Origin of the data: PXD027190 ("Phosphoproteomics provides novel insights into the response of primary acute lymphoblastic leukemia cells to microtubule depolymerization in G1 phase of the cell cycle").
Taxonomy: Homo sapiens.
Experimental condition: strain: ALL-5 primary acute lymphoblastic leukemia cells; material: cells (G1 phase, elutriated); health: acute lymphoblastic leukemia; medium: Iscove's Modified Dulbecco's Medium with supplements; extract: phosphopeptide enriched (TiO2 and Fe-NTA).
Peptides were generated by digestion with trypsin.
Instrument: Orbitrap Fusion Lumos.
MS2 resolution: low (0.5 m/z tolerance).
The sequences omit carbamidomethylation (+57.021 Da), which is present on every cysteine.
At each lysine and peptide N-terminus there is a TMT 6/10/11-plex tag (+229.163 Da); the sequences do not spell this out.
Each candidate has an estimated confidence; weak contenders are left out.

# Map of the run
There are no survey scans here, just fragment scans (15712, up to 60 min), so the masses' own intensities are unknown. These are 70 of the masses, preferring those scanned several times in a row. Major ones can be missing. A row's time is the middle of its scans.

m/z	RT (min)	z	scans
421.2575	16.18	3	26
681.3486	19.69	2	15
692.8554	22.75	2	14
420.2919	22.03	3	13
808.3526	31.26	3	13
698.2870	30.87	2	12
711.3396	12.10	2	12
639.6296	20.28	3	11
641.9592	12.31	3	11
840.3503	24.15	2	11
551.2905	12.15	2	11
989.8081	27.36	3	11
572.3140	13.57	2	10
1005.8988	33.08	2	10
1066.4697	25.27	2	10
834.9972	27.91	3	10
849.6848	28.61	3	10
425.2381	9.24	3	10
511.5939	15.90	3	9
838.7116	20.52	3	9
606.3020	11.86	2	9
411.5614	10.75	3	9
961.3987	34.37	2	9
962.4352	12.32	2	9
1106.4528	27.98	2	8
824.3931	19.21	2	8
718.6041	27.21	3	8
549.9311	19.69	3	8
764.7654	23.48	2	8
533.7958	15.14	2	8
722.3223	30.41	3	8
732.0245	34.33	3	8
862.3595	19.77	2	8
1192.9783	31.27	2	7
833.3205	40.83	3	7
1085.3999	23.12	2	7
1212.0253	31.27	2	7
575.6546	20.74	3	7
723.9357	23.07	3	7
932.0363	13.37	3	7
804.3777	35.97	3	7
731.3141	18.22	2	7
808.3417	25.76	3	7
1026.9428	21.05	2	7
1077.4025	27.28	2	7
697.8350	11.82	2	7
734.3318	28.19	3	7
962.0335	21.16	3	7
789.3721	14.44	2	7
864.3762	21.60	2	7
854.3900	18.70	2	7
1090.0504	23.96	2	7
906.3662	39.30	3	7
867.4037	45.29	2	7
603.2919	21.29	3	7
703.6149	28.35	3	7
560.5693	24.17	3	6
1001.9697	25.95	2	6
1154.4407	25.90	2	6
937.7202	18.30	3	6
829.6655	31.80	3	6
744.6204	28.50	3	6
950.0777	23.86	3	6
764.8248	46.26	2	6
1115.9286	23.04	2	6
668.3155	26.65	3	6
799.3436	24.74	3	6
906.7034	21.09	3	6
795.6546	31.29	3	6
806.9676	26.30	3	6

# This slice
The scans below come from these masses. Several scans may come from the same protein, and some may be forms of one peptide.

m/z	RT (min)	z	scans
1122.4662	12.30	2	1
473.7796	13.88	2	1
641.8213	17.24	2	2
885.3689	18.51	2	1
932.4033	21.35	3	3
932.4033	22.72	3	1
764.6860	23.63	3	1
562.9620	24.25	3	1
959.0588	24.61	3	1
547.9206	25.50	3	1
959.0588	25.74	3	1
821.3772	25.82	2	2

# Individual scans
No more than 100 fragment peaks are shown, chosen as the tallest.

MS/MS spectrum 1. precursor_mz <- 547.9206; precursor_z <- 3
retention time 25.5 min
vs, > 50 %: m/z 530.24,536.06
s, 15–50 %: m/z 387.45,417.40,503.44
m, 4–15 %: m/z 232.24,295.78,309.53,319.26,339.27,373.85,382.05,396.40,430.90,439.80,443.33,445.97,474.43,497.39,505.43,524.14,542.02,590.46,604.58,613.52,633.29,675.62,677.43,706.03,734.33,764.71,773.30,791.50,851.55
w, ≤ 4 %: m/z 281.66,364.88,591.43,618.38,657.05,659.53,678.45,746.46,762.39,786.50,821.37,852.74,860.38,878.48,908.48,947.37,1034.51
Top hit: NVFSSSGTS(ph)FSGR 60%; NVFSSSGTSFS(ph)GR 35%
Source protein: Nuclear pore complex protein Nup153 (NUP153, P49790)
Peak annotations (top candidate): 387.45: y7-H2O++; 417.40: b6-H2O++; 677.43: b4; 613.52: b10-H3PO4++; 590.46: b3; 706.03: b11++; 445.97: b7-H2O++; 505.43: b8++; 430.90: y8-H2O++; 319.26: y3; 851.55: b6; 542.02: precursor-H2O+++; 443.33: b2; 791.50: y7; 474.43: y9-H2O++; 439.80: y8++; 633.29: y5; 396.40: y7++; 734.33: y6; 232.24: y2; 746.46: b5-H2O; 860.38: y8-H2O; 659.53: b4-H2O; 657.05: b11-H3PO4++; 678.45: b4 13C; 878.48: y8; 591.43: b3 13C; 852.74: b6 13C; 908.48: b7

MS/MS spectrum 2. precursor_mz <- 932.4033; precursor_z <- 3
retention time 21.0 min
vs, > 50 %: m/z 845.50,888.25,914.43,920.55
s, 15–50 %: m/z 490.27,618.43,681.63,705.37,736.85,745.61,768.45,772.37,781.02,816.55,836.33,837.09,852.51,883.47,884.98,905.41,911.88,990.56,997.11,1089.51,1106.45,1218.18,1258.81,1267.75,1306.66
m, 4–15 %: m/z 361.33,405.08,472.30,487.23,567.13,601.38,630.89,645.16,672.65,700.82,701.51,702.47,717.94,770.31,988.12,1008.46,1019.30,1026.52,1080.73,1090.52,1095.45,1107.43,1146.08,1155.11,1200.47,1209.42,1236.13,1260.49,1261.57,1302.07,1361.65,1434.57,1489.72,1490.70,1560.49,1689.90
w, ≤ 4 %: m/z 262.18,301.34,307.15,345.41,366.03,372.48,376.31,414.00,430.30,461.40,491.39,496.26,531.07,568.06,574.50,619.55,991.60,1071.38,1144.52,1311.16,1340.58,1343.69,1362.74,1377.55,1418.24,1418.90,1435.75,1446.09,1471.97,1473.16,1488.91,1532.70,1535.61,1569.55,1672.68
Top hit: AADSQNSGEGNTGAAESS(ph)FSQEVSR 85%; AADSQNSGEGNTGAAES(ph)SFSQEVSR 15%
Source protein: Nucleoprotein TPR (TPR, P12270)
Peak annotations (top candidate): 845.50: b16++; 1218.18: b22++; 705.37: y6; 1267.75: b23++; 990.56: y19++; 1089.51: b9 or b20++; 816.55: b6 or y15-H2O++; 745.61: b14++; 681.63: b12++; 1106.45: y9; 781.02: b15++; 852.51: y7; 768.45: y14++; 1258.81: b23-H2O++; 490.27: y4; 618.43: y5 or y10++; 836.33: b16-H2O++; 1306.66: y11; 997.11: b19-H3PO4++; 1019.30: y8; 1260.49: b11; 361.33: y3; 700.82: b13-H2O++; 702.47: b5; 487.23: b3; 1361.65: b12; 717.94: y13++; 1434.57: y13; 1155.11: y22++; 472.30: y4-H2O; 1489.72: b14; 1689.90: b16; 1008.46: y9-H3PO4; 1146.08: y22-H2O++; 1107.43: y9 13C; 601.38: y5-NH3; 1261.57: b11 13C; 1302.07: b24-H2O++; 1490.70: b14 13C; 262.18: y2; 1144.52: b21-H2O++; 1311.16: b24++; 1377.55: y12; 1362.74: b12 13C; 491.39: y4 13C; 1435.75: y13 13C; 1535.61: y14

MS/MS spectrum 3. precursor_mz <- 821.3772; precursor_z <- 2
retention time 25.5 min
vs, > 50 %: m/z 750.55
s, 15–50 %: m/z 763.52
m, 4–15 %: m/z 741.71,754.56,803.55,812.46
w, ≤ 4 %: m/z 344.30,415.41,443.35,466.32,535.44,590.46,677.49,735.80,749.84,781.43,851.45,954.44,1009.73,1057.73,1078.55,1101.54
Top hit: NVFSSSGTS(ph)FSGR 80%; NVFSSSGTSFS(ph)GR 5%
Source protein: Nuclear pore complex protein Nup153 (NUP153, P49790)
Peak annotations (top candidate): 812.46: precursor-H2O++; 590.46: b3; 443.35: b2; 466.32: y4; 1078.55: b9-H3PO4; 1101.54: y11-H3PO4; 344.30: b1; 677.49: b4; 415.41: a2; 954.44: y10-H3PO4; 851.45: b6; 535.44: y5-H3PO4

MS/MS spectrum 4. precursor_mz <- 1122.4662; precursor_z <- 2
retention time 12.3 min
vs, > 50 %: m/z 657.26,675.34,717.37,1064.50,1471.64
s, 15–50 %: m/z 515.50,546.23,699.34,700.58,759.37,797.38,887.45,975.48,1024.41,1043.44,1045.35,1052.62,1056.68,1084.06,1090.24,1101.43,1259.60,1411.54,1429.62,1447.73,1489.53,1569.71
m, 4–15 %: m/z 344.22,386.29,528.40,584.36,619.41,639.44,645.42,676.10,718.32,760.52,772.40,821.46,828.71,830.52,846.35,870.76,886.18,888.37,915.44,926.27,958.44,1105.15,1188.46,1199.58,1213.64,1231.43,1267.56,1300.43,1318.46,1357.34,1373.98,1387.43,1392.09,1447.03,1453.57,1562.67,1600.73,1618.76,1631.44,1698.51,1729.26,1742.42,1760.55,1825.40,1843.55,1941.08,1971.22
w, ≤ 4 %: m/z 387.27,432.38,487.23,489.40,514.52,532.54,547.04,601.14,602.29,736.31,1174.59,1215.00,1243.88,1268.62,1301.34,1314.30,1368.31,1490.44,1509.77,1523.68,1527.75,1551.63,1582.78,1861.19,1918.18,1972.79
Top hit: RES(ph)DESGESAPDEGGEGAR 85%; RESDES(ph)GESAPDEGGEGAR 10%
Source protein: Autophagy-related protein 9A (ATG9A, Q7Z3C6)
Peak annotations (top candidate): 675.34: y7; 1471.64: b12-H3PO4; 657.26: y7-H2O; 1045.35: y11; 1447.73: y15; 699.34: b4-H3PO4; 1052.62: b7-H2O; 546.23: y6; 887.45: y9; 1569.71: b12; 515.50: b2; 1101.43: b8-H3PO4; 797.38: b4; 1259.60: b10-H3PO4; 958.44: y10; 1199.58: b8; 528.40: y6-H2O; 926.27: b5; 1600.73: b13-H3PO4; 584.36: b3-H3PO4; 1318.46: y14; 1231.43: y13; 386.29: b1; 1562.67: y16; 915.44: b6-H3PO4; 888.37: y9 13C; 1760.55: y18-H3PO4; 1188.46: b9-H3PO4; 1213.64: y13-H2O; 772.40: y8-H2O; 1174.59: y12; 432.38: y4; 487.23: a2; 387.27: b1 13C; 1551.63: b12-H2O; 547.04: y6 13C; 489.40: y5

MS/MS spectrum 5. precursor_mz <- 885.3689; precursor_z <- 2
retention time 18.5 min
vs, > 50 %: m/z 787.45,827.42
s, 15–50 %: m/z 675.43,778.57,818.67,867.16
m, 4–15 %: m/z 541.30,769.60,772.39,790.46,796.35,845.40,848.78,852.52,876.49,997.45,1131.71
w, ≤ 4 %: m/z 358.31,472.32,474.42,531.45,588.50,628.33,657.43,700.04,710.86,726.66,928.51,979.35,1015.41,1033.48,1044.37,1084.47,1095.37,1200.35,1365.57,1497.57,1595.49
Top hit: QNS(ph)SSS(ph)DSGGSIVR 60%; QNS(ph)SS(ph)SDSGGSIVR 35%
Source protein: Epidermal growth factor receptor kinase substrate 8 (EPS8, Q12929)
Peak annotations (top candidate): 675.43: y7; 796.35: b5-NH3; 876.49: precursor-H2O++; 772.39: y8-H2O; 790.46: y8; 541.30: b3-H3PO4; 997.45: b7-H3PO4; 1095.37: b7; 657.43: y7-H2O; 472.32: b2; 588.50: y6; 628.33: b4-H3PO4; 358.31: b1; 531.45: y5; 1033.48: y11-H3PO4; 474.42: y4; 1084.47: b8-H3PO4; 1365.57: b11-H2O

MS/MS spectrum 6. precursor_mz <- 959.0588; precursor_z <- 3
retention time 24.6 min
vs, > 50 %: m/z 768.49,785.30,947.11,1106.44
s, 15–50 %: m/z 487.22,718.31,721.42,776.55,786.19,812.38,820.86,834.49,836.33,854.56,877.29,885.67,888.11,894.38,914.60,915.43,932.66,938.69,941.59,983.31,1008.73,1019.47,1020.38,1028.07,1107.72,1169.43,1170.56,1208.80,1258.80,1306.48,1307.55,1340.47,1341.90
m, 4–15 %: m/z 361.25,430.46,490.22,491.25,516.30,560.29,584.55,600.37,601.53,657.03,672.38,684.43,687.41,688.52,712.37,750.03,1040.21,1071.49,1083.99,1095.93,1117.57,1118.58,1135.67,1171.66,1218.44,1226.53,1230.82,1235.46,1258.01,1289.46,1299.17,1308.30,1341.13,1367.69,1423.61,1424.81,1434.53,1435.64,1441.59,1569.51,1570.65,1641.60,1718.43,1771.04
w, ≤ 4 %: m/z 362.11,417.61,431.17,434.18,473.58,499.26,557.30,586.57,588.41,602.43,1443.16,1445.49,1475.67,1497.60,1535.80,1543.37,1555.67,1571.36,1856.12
Compared with scan 2, the neutral mass is about 79.97 Da heavier. Recurring here: scan 2's b3, y3, y4, y8, y9, y11, y13 and y14++. Shifted by that mass, divided by the ion's charge: that scan's b11 to 1340.47, b12 to 1441.59, b12++ to 721.42, b14 to 1569.51, b15++ to 820.86.
Top hit: AADS(ph)QNSGEGNTGAAESSFS(ph)QEVSR 55%; AADSQNS(ph)GEGNTGAAESSFS(ph)QEVSR 35%; AADS(ph)QNSGEGNTGAAESS(ph)FSQEVSR 5%
Source protein: Nucleoprotein TPR (TPR, P12270)
Peak annotations (top candidate): 1106.44: y9; 785.30: y6; 768.49: y14++; 947.11: y18++; 1258.80: b23-H3PO4++; 1169.43: b9; 1019.47: y8; 915.43: y7-NH3; 776.55: y15-H3PO4++ or b14-H2O++; 1306.48: y11; 885.67: b16++; 721.42: b12++; 941.59: y19-H3PO4++; 1340.47: b11; 786.19: y6 13C; 983.31: b7; 836.33: b16-H3PO4++; 1170.56: b9 13C; 820.86: b15++; 487.22: b3; 1020.38: y8 13C; 1569.51: b14; 490.22: y4; 687.41: y6-H3PO4; 712.37: b12-H2O++; 1235.46: y10; 750.03: b13++; 1434.53: y13; 1218.44: y10-NH3; 684.43: b5-H3PO4; 1071.49: b9-H3PO4; 361.25: y3; 1441.59: b12; 672.38: b12-H3PO4++; 1258.01: b22++; 1226.53: b10; 1289.46: y11-NH3; 1570.65: b14 13C; 491.25: y4 13C; 600.37: y5-H2O; 1435.64: y13 13C; 417.61: y7-H3PO4++

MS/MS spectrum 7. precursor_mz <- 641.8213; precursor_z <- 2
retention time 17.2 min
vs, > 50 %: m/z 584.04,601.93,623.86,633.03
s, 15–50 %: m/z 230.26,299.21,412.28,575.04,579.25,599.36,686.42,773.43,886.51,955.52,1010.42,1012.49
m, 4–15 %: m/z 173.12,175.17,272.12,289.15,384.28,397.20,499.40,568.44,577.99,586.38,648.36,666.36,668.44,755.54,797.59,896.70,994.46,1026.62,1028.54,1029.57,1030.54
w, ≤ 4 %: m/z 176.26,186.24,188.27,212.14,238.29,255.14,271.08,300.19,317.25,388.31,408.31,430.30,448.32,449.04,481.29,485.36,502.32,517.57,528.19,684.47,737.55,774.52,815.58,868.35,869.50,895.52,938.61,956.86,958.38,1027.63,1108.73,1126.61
Top hit: S(ph)ISSPNVNR 98%
Source protein: Kinesin-like protein KIF13B (KIF13B, Q9NQT8)
Peak annotations: 633.03: precursor-H2O++; 599.36: y5; 773.43: y7; 886.51: y8; 412.28: b2-H3PO4; 686.42: y6; 579.25: b3-H2O; 586.38: b4-H3PO4; 666.36: b4-H2O; 397.20: b1; 797.59: b6-H3PO4; 499.40: b3-H3PO4; 755.54: y7-H2O; 289.15: y2; 994.46: b7; 272.12: y2-NH3; 175.17: y1; 668.44: y6-H2O; 388.31: y3; 1108.73: b8; 502.32: y4; 868.35: y8-H2O; 895.52: b6; 774.52: y7 13C

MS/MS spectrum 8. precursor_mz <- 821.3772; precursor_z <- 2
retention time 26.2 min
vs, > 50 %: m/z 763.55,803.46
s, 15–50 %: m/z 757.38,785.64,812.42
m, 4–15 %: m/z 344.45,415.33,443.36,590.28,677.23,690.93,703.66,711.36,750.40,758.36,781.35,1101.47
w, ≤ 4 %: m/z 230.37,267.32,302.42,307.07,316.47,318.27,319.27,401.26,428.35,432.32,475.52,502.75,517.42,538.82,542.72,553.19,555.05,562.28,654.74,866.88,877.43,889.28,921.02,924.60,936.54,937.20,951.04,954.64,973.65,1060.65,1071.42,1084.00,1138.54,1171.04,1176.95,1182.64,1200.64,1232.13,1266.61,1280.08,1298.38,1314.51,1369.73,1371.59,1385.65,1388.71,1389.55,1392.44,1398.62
Top hit: NVFSSS(ph)GTSFSGR 45%; NVFSS(ph)SGTSFSGR 35%; NVFS(ph)SSGTSFSGR 20%
Source protein: Nuclear pore complex protein Nup153 (NUP153, P49790)
Peak annotations (top candidate): 812.42: precursor-H2O++; 711.36: y7; 443.36: b2; 1101.47: y11-H3PO4; 677.23: b4; 344.45: b1; 590.28: b3; 415.33: a2; 954.64: y10-H3PO4; 553.19: y5; 1200.64: y12-H3PO4; 1369.73: b12-H3PO4

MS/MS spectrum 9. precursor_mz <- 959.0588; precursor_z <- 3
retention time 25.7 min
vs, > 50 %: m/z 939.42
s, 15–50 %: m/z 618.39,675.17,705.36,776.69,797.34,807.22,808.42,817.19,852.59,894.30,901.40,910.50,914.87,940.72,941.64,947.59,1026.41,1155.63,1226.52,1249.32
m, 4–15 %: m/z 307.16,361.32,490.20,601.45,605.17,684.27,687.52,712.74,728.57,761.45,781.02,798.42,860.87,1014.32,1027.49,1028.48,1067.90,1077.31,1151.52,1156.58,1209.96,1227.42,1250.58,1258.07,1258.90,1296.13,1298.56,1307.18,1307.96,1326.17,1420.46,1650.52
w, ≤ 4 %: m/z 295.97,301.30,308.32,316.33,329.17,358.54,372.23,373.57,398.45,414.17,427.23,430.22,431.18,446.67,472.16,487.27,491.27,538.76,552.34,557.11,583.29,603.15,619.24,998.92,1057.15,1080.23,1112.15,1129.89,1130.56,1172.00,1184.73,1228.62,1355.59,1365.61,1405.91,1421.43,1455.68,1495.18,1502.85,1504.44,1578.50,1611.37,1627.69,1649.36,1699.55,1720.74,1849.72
Relative to scan 2, this peptide measures about 79.97 Da heavier. Recurring here: scan 2's b3, y3, y4, y6 and y7. Shifted by that mass, divided by the ion's charge: that scan's b22++ to 1258.07, b23++ to 1307.96.
Top hit: AADS(ph)QNS(ph)GEGNTGAAESSFSQEVSR 99%
Source protein: Nucleoprotein TPR (TPR, P12270)
Peak annotations: 939.42: y8; 852.59: y7; 705.36: y6; 1026.41: y9; 1249.32: b9; 1226.52: y11; 1155.63: y10; 618.39: y5; 761.45: b12++; 781.02: b13-H2O++; 860.87: b15++; 728.57: y14++; 490.20: y4; 1027.49: y9 13C; 1307.96: b23++; 1227.42: y11 13C; 1077.31: b19-H2O++ or b19-NH3++; 712.74: b12-H3PO4++; 1258.07: b22++; 1156.58: y10 13C; 1298.56: b23-H2O++; 684.27: b5-H3PO4; 361.32: y3; 1420.46: b11; 1151.52: b9-H3PO4; 487.27: b3; 491.27: y4 13C; 1421.43: b11 13C; 619.24: y5 13C; 472.16: y4-H2O; 1849.72: b16; 1455.68: y14; 1578.50: b13

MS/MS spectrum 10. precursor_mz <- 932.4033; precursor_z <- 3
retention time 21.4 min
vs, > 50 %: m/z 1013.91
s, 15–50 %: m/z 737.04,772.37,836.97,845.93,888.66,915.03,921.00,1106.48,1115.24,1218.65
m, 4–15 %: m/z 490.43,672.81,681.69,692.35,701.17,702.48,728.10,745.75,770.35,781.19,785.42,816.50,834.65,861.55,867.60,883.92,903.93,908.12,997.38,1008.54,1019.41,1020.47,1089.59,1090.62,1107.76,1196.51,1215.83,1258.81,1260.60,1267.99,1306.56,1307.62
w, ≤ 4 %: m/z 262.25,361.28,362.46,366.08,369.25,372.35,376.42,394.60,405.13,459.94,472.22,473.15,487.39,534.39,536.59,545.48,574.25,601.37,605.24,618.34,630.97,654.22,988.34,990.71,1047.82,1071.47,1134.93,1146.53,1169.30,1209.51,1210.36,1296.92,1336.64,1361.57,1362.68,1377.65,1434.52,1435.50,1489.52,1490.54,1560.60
The same precursor as scan 2 and at about the same time. A modification may sit on another residue here, which would move the fragments between the two sites. The peaks in common include scan 2's y3, y4, y8, y9, y11, y12, y13 and y19++.
Top hit: AADSQNSGEGNTGAAESSFS(ph)QEVSR 85%; AADSQNSGEGNTGAAESS(ph)FSQEVSR 10%
Source protein: Nucleoprotein TPR (TPR, P12270)
Peak annotations (top candidate): 1106.48: y9; 1089.59: b9 or b20++; 681.69: b12++; 745.75: b14++; 785.42: y6; 834.65: y7-H3PO4; 701.17: b13-H2O++; 1267.99: b23++; 816.50: b6; 781.19: b15++; 1019.41: y8; 1306.56: y11; 702.48: b5; 1260.60: b11; 1008.54: y9-H3PO4; 1258.81: b23-H2O++; 490.43: y4; 1020.47: y8 13C; 1307.62: y11 13C; 487.39: b3; 1361.57: b12; 361.28: y3; 1146.53: b10; 990.71: y19++; 1362.68: b12 13C; 601.37: y5-NH3; 1169.30: b22-H3PO4++; 1047.82: y20++; 1434.52: y13; 1435.50: y13 13C; 1336.64: y13-H3PO4; 372.35: b2; 1377.65: y12

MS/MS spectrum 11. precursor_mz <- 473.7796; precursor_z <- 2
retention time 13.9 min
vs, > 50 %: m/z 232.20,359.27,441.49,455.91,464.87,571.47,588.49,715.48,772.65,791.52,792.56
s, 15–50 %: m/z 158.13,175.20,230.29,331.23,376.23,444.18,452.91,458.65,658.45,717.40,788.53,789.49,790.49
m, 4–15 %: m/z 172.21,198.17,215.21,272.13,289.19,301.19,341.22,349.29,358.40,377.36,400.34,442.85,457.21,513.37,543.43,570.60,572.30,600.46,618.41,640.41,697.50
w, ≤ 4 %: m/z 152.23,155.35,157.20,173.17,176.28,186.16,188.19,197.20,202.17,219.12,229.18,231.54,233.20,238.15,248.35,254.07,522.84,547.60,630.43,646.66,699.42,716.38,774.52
Top hit: ELVSGGR 99%
Source protein: DNA replication licensing factor MCM7 (MCM7, P33993)
Peak annotations: 464.87: precursor-H2O++; 715.48: b5; 359.27: b1; 571.47: b3; 588.49: y6; 232.20: y2; 658.45: b4; 376.23: y4; 158.13: y1-NH3; 331.23: a1; 175.20: y1; 272.13: y3-NH3; 215.21: y2-NH3; 697.50: b5-H2O; 543.43: a3; 289.19: y3; 377.36: y4 13C; 640.41: b4-H2O; 572.30: b3 13C; 716.38: b5 13C; 630.43: a4; 157.20: y1-H2O

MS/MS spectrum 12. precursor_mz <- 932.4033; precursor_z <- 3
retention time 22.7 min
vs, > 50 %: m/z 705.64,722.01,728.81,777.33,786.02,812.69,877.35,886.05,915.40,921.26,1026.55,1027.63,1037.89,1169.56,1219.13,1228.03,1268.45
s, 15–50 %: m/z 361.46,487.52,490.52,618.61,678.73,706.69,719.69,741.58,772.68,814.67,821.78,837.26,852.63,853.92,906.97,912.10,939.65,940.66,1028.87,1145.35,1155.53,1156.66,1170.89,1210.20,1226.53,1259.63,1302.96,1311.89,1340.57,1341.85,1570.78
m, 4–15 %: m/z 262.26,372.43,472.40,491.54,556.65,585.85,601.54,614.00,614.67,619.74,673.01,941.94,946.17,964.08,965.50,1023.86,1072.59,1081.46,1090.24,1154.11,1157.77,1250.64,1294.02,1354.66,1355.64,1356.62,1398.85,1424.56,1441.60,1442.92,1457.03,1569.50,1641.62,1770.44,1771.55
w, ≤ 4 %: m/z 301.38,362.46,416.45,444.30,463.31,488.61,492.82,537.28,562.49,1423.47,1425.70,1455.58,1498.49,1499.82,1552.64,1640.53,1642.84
Same precursor as scan 2, but 2 min later. A modification may sit on another residue here, which would move the fragments between the two sites. The peaks in common include that scan's b3, y2, y3, y4, y6 and y7.
Top hit: AADS(ph)QNSGEGNTGAAESSFSQEVSR 90%; AADSQNS(ph)GEGNTGAAESSFSQEVSR 10%
Source protein: Nucleoprotein TPR (TPR, P12270)
Peak annotations (top candidate): 705.64: y6; 1026.55: y9; 728.81: y14++; 1169.56: b9; 852.63: y7; 906.97: y18++; 490.52: y4; 706.69: y6 13C; 1226.53: b10 or y11; 939.65: y8; 618.61: y5; 719.69: y14-H2O++; 361.46: y3; 487.52: b3; 1340.57: b11; 965.50: b7-H2O; 1354.66: y13; 491.54: y4 13C; 601.54: y5-NH3; 472.40: y4-H2O; 1441.60: b12; 262.26: y2; 372.43: b2; 301.38: b1; 362.46: y3 13C; 488.61: b3 13C

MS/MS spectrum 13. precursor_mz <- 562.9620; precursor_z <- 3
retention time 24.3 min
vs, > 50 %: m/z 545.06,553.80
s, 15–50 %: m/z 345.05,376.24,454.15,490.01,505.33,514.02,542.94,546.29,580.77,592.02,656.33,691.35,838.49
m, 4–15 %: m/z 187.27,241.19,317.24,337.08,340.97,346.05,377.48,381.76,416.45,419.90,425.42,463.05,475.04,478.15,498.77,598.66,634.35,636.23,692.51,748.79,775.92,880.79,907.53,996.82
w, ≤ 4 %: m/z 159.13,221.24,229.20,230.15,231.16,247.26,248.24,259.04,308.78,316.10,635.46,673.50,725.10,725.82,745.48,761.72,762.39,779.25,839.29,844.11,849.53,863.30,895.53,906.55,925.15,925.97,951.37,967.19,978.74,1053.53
Top hit: LSS(ph)QISAGEEK 55%; LS(ph)SQISAGEEK 45%
Source protein: Protein LYRIC (MTDH, Q86UE4)
Peak annotations (top candidate): 505.33: y2; 490.01: b7-H2O++; 376.24: y1; 691.35: y4; 542.94: b9-H3PO4++; 454.15: b6-H2O++; 592.02: b9++; 580.77: y9-H3PO4++; 838.49: b5; 656.33: b10++; 498.77: b7++; 425.42: y6++; 381.76: y5++; 463.05: b6++; 478.15: b8-H3PO4++; 634.35: y3; 907.53: b6-H2O; 419.90: b5++; 692.51: y4 13C; 849.53: y6; 635.46: y3 13C; 762.39: y5; 1053.53: b8

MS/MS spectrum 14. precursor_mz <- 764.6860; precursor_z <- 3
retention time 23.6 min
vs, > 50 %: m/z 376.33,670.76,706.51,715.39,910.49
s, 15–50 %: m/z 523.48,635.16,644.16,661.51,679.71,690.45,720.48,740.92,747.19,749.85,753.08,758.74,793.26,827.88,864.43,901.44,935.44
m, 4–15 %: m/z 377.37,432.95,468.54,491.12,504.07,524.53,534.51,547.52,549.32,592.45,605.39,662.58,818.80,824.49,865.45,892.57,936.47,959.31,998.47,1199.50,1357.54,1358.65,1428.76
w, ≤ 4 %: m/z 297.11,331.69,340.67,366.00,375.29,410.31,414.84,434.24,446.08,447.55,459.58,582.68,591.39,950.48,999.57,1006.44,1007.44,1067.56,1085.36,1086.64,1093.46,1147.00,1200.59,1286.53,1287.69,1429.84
Top hit: GFDTSSSSSNSAASSS(ph)FK 80%; GFDTSSSSSNSAASS(ph)SFK 15%
Source protein: Nuclear pore complex protein Nup153 (NUP153, P49790)
Peak annotations (top candidate): 376.33: y1; 523.48: y2; 864.43: y5; 679.71: b12++; 644.16: b11++; 935.44: y6; 690.45: y3; 635.16: b11-H2O++; 524.53: y2 13C; 865.45: y5 13C; 936.47: y6 13C; 468.54: y6++; 824.49: b6; 592.45: y3-H3PO4; 377.37: y1 13C; 504.07: y7++; 1357.54: b12; 998.47: b8; 534.51: b9-H2O++; 549.32: b3; 1199.50: b10; 547.52: y8++; 1428.76: b13; 1358.65: b12 13C; 432.95: y5++; 1006.44: y7; 1286.53: b11; 1085.36: b9; 591.39: b10-H2O++; 999.57: b8 13C; 1200.59: b10 13C; 1093.46: y8; 1287.69: b11 13C; 434.24: b2; 1429.84: b13 13C

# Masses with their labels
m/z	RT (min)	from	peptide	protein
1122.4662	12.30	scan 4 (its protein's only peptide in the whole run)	RES(ph)DESGESAPDEGGEGAR (site uncertain)	ATG9A (rests on one peptide)
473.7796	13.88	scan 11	ELVSGGR	MCM7
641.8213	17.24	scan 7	S(ph)ISSPNVNR	KIF13B
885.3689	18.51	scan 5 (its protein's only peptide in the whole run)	QNS(ph)SSS(ph)DSGGSIVR (site uncertain)	EPS8 (rests on one peptide)
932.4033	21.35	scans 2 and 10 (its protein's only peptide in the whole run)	AADSQNSGEGNTGAAESS(ph)FSQEVSR (site uncertain)	TPR (rests on one peptide)
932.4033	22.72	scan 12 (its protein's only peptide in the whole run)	AADS(ph)QNSGEGNTGAAESSFSQEVSR (site uncertain)	TPR (rests on one peptide)
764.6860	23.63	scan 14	GFDTSSSSSNSAASSS(ph)FK (site uncertain)	NUP153
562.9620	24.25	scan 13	LSS(ph)QISAGEEK (site uncertain)	MTDH
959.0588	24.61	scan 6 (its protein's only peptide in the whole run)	AADS(ph)QNSGEGNTGAAESSFS(ph)QEVSR (site uncertain)	TPR (rests on one peptide)
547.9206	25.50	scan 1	NVFSSSGTS(ph)FSGR (site uncertain)	NUP153
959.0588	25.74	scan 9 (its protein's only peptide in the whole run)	AADS(ph)QNS(ph)GEGNTGAAESSFSQEVSR	TPR (rests on one peptide)
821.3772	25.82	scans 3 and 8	NVFSSSGTS(ph)FSGR (site uncertain)	NUP153

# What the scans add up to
- Scans 1, 3, 8 and 14: 2 peptides of Nuclear pore complex protein Nup153 (NUP153, P49790). These scans cover residues 887-904 and 1453-1465 of its 1475 residues.